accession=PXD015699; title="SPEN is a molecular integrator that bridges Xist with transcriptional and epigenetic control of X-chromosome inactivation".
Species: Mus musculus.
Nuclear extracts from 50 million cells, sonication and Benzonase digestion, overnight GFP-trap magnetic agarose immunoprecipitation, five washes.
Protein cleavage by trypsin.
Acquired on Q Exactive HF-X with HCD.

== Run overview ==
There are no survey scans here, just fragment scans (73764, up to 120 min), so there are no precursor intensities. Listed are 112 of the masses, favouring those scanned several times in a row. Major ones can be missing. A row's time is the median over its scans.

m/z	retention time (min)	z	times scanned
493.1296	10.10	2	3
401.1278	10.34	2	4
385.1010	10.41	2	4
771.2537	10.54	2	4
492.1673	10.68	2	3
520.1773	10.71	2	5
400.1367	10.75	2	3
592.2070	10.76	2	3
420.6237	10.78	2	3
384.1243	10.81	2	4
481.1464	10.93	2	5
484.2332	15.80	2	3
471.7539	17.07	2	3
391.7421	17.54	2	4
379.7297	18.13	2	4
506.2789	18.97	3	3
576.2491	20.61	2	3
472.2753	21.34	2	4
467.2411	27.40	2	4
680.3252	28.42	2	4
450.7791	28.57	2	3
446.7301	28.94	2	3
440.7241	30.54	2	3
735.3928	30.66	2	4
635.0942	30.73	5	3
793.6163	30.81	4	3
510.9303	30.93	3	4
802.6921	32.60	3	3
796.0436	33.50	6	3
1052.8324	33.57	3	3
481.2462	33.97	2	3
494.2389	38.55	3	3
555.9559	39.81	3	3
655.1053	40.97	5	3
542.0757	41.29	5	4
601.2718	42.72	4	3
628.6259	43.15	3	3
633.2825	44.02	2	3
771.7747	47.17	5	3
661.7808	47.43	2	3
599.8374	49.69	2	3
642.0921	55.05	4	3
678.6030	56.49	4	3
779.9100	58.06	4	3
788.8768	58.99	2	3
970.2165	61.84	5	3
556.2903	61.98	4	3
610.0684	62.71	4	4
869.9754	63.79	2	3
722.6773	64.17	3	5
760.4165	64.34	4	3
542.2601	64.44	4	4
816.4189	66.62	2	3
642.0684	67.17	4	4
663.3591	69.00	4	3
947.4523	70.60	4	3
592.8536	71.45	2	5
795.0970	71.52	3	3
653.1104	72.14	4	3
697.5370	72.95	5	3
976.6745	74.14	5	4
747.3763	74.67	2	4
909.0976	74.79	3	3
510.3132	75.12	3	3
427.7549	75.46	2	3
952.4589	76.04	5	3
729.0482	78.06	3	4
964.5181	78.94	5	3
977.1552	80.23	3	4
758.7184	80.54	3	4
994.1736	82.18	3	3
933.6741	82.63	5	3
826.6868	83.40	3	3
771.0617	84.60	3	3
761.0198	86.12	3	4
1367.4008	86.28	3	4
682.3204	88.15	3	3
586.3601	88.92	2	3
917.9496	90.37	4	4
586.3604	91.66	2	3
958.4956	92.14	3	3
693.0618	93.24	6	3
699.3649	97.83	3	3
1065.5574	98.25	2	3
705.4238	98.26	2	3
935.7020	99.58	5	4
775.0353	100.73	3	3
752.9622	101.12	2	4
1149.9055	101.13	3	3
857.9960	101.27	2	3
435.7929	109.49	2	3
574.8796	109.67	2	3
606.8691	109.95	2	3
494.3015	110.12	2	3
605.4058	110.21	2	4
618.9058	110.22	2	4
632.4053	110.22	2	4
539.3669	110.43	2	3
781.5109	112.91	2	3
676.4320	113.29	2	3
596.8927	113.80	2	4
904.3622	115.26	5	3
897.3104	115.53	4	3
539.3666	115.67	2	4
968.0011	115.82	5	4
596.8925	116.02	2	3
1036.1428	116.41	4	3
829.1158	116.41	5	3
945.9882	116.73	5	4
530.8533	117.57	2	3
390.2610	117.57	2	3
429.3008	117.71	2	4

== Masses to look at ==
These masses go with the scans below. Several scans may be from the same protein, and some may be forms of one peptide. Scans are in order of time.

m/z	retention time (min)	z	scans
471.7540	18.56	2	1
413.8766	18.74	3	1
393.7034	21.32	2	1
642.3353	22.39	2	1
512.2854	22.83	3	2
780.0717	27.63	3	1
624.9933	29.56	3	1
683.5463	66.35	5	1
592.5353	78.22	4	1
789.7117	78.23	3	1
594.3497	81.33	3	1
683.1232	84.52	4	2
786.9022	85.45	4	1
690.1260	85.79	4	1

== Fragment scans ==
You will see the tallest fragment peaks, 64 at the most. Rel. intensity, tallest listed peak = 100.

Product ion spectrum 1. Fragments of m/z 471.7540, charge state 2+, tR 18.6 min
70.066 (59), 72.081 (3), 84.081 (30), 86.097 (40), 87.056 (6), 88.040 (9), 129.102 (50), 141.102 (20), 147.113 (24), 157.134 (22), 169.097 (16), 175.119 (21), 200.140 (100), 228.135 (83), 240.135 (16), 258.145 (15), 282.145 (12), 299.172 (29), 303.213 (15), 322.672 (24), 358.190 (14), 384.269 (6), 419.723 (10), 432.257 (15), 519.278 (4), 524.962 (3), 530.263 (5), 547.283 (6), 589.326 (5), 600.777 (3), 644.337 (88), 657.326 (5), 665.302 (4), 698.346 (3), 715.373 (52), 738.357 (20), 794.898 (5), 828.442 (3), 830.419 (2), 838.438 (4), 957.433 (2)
Annotation:
175.119: y1
303.213: y2
432.257: y3
547.283: y4
644.337: y5
322.672: y5^2
715.373: y6
358.190: y6^2
228.135: b2
299.172: b3
530.263: y4-17
698.346: y6-17
282.145: b3-17
87.056: a1
200.140: a2
141.102: internal AP-28
169.097: internal AP
240.135: internal EK-18
258.145: internal EK
70.066: immonium P
84.081: immonium K-17
86.097: immonium L/I
88.040: immonium D
Interpretation: NLAPDEKR (99%)

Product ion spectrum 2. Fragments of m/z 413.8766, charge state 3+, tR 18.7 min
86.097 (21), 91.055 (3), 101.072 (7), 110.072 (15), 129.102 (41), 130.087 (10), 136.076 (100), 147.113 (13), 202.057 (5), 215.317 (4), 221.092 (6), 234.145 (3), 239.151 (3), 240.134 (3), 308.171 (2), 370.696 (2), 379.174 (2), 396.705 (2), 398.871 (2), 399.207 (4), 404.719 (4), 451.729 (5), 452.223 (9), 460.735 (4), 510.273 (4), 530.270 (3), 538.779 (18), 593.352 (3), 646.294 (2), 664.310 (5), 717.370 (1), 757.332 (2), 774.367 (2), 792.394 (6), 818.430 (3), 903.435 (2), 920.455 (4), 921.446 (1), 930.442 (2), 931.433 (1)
Annotation:
147.113: y1
664.310: y5
396.705: y6^2
920.455: y7
460.735: y7^2
510.273: y8^2
538.779: y9^2
221.092: b2
129.102: y1-18
130.087: y1-17
646.294: y5-18
903.435: y7-17
451.729: y7-18^2
452.223: y7-17^2
530.270: y9-17^2
101.072: immonium Q
136.076: immonium Y
Interpretation: YGVQKDRMDK (99%)

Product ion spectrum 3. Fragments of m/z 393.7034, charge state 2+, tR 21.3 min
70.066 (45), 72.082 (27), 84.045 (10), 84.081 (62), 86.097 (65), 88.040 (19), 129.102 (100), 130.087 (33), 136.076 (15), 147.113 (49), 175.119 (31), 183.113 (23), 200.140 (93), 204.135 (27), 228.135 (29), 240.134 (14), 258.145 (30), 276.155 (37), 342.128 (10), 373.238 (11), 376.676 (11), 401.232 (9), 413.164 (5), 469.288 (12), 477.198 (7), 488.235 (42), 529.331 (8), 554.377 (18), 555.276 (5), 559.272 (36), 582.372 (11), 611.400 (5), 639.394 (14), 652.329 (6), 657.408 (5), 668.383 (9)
Compared with scan 1, the neutral mass is about 156.10 Da lighter. Shared peaks include scan 1's b2. Shifted by that mass: that scan's y2 to 147.113 (y1 here), y3 to 276.155 (y2 here), y5 to 488.235 (y4 here), y6 to 559.272 (y5 here).
Annotation:
147.113: y1
276.155: y2
488.235: y4
559.272: y5
228.135: b2
129.102: y1-18
130.087: y1-17
258.145: y2-18
200.140: a2
342.128: internal PDE
413.164: internal APDE
70.066: immonium P
84.045: immonium E-18
84.081: immonium K-17
86.097: immonium L/I
88.040: immonium D
Interpretation: NLAPDEK (95%)
Looks chimeric with: RMLKPYTGSK [z=3] - b3 401.232, b4 529.331, y5 555.276, y6 652.329

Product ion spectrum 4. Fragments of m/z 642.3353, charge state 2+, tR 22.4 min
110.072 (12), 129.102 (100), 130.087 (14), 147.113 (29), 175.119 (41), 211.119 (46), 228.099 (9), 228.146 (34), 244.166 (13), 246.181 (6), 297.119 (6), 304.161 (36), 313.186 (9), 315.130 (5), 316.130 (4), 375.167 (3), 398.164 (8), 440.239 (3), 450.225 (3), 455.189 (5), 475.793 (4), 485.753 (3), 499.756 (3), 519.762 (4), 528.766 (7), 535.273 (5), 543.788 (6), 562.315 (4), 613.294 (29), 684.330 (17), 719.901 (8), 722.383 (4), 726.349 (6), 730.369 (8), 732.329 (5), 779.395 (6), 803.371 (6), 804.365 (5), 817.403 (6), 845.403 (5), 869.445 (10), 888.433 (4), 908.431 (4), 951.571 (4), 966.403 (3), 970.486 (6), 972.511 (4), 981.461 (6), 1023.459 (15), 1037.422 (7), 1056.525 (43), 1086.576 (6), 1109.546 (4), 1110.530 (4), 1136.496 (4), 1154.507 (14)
Annotation:
175.119: y1
730.369: y7
817.403: y8
888.433: y9
1056.525: y11
528.766: y11^2
228.146: b2
519.762: b11^2
1109.546: b12
211.119: b2-17
Interpretation: ARPAASPAMNAAR (99%)

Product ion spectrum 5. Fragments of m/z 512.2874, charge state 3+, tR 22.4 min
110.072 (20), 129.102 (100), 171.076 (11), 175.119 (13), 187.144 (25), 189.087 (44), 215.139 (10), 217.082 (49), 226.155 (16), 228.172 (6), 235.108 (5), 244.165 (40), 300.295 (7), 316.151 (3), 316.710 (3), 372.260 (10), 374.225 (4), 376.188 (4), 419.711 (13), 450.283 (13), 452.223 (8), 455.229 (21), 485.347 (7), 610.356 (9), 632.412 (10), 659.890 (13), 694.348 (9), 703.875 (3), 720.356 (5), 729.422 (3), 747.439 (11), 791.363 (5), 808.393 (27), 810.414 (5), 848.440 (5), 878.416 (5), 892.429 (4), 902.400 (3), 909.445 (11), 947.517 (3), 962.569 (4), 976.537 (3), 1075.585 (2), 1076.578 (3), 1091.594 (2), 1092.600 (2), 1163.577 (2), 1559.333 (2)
Annotation:
244.165: y2
372.260: y3
485.347: y4
632.412: y5
316.710: y5^2
747.439: y6
374.225: y6^2
962.569: y8
610.356: y10^2
659.890: y11^2
217.082: b2
316.151: b3
452.223: b8^2
129.102: y1-18
226.155: y2-18
729.422: y6-18
189.087: a2
376.188: internal DFI
Interpretation: SEVKESKDFIKPK (99%)

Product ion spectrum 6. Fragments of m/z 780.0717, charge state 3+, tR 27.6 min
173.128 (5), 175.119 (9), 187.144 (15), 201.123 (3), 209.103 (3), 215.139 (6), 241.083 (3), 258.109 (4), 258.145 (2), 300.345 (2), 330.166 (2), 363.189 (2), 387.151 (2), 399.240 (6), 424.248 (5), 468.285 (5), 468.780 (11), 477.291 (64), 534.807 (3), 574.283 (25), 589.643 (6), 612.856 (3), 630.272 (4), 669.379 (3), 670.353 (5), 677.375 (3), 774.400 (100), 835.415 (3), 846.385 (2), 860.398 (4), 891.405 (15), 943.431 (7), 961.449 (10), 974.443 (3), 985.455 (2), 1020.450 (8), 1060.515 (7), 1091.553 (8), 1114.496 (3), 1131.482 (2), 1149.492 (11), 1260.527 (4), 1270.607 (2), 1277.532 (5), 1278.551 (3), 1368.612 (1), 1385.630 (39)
Annotation:
175.119: y1
669.379: y6
477.291: y8^2
534.807: y9^2
612.856: y10^2
677.375: y11^2
670.353: y16^3
201.123: b2
330.166: b3
985.455: b8
1114.496: b9
1270.607: b10
1385.630: b11
835.415: b13^2
468.285: y8-18^2
468.780: y8-17^2
1368.612: b11-17
173.128: a2
774.400: parent-17^3
Interpretation: SIELEHFEERDKRPRPGSR (90%)
Looks chimeric with: TIEKESGDTVQEETSEPNSEK [z=3] - b2 215.139, y3 363.189, y5 574.283, b8 860.398, y8 891.405, b9 961.449, y9 1020.450, b10 1060.515, y10 1149.492

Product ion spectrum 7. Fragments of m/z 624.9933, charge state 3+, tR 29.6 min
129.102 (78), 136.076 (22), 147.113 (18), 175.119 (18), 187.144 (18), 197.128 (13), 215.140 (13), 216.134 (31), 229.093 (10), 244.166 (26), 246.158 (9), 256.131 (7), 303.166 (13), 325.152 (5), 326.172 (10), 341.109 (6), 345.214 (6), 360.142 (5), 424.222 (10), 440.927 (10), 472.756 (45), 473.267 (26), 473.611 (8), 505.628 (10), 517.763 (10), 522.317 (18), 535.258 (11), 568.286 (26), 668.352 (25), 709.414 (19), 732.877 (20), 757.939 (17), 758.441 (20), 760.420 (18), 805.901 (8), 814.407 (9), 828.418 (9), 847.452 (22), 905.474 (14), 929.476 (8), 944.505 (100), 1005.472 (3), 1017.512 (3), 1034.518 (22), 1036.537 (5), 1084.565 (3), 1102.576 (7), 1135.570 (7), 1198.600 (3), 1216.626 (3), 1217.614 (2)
Annotation:
147.113: y1
244.166: y2
345.214: y3
760.420: y7
847.452: y8
944.505: y9
472.756: y9^2
1102.576: y11
1216.626: y12
216.134: b2
303.166: b3
828.418: b9
929.476: b10
129.102: y1-18
1084.565: y11-18
1198.600: y12-18
256.131: internal SPA
Interpretation: SKSPASVNGTPSSQLSTPK (99%)

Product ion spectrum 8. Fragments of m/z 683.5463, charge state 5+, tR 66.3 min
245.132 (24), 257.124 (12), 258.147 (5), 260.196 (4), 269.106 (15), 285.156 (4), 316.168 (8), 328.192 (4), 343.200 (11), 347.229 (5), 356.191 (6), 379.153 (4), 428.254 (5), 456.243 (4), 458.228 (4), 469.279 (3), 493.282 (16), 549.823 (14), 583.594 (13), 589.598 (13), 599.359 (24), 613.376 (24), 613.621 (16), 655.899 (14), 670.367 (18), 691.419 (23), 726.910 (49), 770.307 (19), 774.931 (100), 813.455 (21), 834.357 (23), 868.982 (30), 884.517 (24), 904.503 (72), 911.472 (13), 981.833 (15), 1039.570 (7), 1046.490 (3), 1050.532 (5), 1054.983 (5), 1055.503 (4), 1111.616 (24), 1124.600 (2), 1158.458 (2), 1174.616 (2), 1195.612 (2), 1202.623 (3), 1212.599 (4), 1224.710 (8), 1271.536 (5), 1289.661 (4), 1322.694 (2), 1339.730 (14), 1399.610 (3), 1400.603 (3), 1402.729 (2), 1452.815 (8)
Annotation: none made
Interpretation: no peptide assigned

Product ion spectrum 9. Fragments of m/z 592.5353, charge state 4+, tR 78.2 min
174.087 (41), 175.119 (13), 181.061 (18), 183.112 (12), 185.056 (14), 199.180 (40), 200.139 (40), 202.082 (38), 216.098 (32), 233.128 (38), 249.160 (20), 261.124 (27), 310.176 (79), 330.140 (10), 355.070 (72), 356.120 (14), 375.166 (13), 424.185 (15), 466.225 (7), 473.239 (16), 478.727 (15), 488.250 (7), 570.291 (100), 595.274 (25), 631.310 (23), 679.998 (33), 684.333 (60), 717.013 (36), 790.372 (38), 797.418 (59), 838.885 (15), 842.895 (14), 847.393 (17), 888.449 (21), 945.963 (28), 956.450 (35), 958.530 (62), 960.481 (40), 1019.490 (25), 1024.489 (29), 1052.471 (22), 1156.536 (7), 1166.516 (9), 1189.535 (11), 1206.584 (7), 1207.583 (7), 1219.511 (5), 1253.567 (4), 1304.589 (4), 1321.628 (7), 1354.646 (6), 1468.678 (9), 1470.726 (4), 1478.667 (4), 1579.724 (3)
Annotation:
310.176: y2
473.239: y3
570.291: y4
684.333: y5
797.418: y6
960.481: y7
888.449: y13^2
945.963: y14^2
1019.490: y15^2
679.998: y15^3
202.082: b2
330.140: b3
185.056: b2-17
1253.567: b10-17
174.087: a2
216.098: internal SQ
233.128: internal PY-28
261.124: internal PY
375.166: internal NPY
424.185: internal PYY
488.250: internal YLNP
Interpretation: NSQFDFLRFDHYLNPYYK (99%)

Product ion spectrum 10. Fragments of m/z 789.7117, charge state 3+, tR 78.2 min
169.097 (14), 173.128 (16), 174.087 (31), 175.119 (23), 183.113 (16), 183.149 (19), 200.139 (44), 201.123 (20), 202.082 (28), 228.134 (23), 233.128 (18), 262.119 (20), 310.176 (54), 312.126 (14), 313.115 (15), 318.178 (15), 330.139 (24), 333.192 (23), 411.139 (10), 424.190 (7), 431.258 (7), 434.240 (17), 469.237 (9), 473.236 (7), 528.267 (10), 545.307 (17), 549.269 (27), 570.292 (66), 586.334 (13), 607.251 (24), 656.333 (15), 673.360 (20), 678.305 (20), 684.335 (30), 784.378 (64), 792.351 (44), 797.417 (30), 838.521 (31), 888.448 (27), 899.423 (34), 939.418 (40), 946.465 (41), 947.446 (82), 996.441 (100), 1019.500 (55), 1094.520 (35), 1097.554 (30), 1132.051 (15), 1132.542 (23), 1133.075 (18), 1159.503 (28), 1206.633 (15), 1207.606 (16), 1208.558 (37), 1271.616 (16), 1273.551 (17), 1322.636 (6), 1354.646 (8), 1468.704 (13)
The same neutral mass as scan 9, in a different charge state and at about the same time. Shared peaks include scan 9's b3, y2, y3, y4, y5, y6, y13^2 and y15^2.
Annotation:
310.176: y2
473.236: y3
570.292: y4
684.335: y5
797.417: y6
1097.554: y8
549.269: y8^2
888.448: y13^2
1019.500: y15^2
202.082: b2
330.139: b3
899.423: b14^2
312.126: b3-18
313.115: b3-17
939.418: b15-17^2
174.087: a2
424.190: internal PYY
Interpretation: NSQFDFLRFDHYLNPYYK (99%)
Looks chimeric with: KPGADLSDYFNYGFNEDTWK [z=3] - y2 333.192, y3 434.240, b5 469.237, y5 678.305, b8 784.378, y6 792.351, b9 947.446, y8 996.441, b10 1094.520, y9 1159.503, b11 1208.558, y10 1273.551

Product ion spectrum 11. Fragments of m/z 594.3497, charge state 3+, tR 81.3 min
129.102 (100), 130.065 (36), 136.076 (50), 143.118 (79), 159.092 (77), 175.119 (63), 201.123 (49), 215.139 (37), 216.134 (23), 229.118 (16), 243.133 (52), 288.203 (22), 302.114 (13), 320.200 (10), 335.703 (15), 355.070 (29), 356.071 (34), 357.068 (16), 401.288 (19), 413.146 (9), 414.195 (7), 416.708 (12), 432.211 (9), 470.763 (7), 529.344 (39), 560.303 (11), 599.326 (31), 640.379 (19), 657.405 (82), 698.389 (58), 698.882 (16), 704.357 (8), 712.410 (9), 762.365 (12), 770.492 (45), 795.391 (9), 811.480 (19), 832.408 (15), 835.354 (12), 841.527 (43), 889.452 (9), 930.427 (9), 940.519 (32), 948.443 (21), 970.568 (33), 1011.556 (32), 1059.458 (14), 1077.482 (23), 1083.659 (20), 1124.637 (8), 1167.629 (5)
Annotation:
175.119: y1
288.203: y2
401.288: y3
529.344: y4
657.405: y5
770.492: y6
841.527: y7
970.568: y8
1083.659: y9
599.326: b5
698.389: b6
811.480: b7
940.519: b8
470.763: b8^2
1011.556: b9
1124.637: b10
640.379: y5-17
201.123: internal TV
215.139: internal LE-28
243.133: internal LE
Interpretation: VNRQTVLEALQQLIR (99%)

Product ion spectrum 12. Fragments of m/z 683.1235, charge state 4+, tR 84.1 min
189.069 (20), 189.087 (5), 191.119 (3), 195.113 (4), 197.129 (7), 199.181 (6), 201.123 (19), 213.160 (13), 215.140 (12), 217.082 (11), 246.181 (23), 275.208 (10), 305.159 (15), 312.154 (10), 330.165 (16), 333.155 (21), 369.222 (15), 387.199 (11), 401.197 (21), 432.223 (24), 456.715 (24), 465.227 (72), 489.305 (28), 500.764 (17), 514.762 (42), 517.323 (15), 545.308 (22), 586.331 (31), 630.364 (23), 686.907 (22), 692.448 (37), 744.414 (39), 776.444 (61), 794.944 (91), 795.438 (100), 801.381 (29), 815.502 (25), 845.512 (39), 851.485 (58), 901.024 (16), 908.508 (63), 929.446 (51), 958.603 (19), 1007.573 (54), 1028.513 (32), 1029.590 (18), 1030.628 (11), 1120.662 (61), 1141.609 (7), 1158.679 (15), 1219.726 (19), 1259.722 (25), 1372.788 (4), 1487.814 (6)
Annotation:
246.181: y2
489.305: y5
845.512: y8
958.603: y9
1158.679: y11
1259.722: y12
630.364: y12^2
1372.788: y13
686.907: y13^2
1487.814: y14
744.414: y14^2
794.944: y15^2
851.485: y16^2
901.024: y17^2
1029.590: y19^2
801.381: b7
401.197: b7^2
929.446: b8
465.227: b8^2
1028.513: b9
514.762: b9^2
1141.609: b10
586.331: y6-18
456.715: b8-17^2
189.087: internal TD-28
197.129: internal LT-18
213.160: internal VL
215.140: internal LT
217.082: internal TD
312.154: internal LTD-18
330.165: internal LTD
Interpretation: KTAHSFEQVLTDITEAIKLDSGVVK (99%)

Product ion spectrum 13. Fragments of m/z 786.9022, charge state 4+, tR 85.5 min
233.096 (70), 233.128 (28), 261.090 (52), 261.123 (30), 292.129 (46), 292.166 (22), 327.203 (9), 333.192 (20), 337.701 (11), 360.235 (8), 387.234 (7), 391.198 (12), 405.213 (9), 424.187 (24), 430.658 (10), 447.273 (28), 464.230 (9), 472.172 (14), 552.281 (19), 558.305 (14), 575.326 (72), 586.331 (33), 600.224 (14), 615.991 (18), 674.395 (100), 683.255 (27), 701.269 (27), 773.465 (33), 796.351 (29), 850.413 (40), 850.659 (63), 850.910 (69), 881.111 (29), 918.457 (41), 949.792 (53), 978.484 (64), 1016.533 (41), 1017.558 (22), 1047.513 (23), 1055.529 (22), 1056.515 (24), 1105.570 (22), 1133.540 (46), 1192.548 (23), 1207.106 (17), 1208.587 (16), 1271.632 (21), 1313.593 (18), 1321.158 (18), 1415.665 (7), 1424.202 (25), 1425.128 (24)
Annotation:
333.192: y2
464.230: y3
978.484: y8
1055.529: y17^2
1207.106: y20^2
1271.632: y21^2
1321.158: y22^2
881.111: y22^3
586.331: b5-17
918.457: b8-18
1017.558: b9-18
1133.540: b10-17
391.198: internal YQV
405.213: internal LYQ
Interpretation: VLYQVEGFVDKNNDLLYRDLSQAMWK (90%)

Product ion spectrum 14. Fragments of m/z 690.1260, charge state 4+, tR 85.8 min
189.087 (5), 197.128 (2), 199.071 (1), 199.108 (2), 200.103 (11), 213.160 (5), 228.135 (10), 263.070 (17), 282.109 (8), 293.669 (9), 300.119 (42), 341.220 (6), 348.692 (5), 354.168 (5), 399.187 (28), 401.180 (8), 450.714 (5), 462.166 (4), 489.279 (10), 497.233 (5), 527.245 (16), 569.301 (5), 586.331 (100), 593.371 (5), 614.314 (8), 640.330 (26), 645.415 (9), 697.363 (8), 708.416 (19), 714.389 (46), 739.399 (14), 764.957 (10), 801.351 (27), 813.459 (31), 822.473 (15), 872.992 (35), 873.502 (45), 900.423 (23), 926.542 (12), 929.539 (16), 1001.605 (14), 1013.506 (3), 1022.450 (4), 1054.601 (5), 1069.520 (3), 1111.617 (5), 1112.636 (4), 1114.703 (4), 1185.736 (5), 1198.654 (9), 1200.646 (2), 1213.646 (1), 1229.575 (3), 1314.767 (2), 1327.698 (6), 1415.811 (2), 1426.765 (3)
Annotation:
645.415: y6
873.502: y8
1001.605: y9
1114.703: y10
1185.736: y11
593.371: y11^2
1314.767: y12
1415.811: y13
708.416: y13^2
764.957: y14^2
822.473: y15^2
872.992: y16^2
929.539: y17^2
801.351: b7
401.180: b7^2
900.423: b8
450.714: b8^2
1013.506: b9
1229.575: b11
813.459: y15-18^2
341.220: internal QVL
Interpretation: TAHSFEQVLTDITEAIKLDSGVVKR (99%)

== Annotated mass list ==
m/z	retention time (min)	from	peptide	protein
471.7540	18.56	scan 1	NLAPDEKR	Luc7l3
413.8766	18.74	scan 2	YGVQKDRMDK	Cttn
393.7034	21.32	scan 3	NLAPDEK	Luc7l3
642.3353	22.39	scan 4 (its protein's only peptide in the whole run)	ARPAASPAMNAAR	Prpsap1 (rests on one peptide)
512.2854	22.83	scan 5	SEVKESKDFIKPK	Dclk2
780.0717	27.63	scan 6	SIELEHFEERDKRPRPGSR	Dclk2
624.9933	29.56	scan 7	SKSPASVNGTPSSQLSTPK	Dclk2
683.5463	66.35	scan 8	unlabelled	-
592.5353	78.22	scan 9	NSQFDFLRFDHYLNPYYK	Sfswap
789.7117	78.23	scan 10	NSQFDFLRFDHYLNPYYK	Sfswap
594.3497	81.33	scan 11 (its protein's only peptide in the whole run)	VNRQTVLEALQQLIR	Bap1 (rests on one peptide)
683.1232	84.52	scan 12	KTAHSFEQVLTDITEAIKLDSGVVK	Dclk2
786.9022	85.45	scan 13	VLYQVEGFVDKNNDLLYRDLSQAMWK	Myo1b
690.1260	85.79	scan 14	TAHSFEQVLTDITEAIKLDSGVVKR	Dclk2

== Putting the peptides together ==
- Scans 1 and 3: 2 peptides of Luc7-like protein 3 (Luc7l3, Q5SUF2). These scans cover residues 17-24 of its 432 residues.
- Scans 5, 6, 7, 12 and 14: 5 peptides of Serine/threonine-protein kinase DCLK2 (Dclk2, Q6PGN3). These scans cover residues 6-24, 184-196, 218-243 and 314-332 of its 756 residues.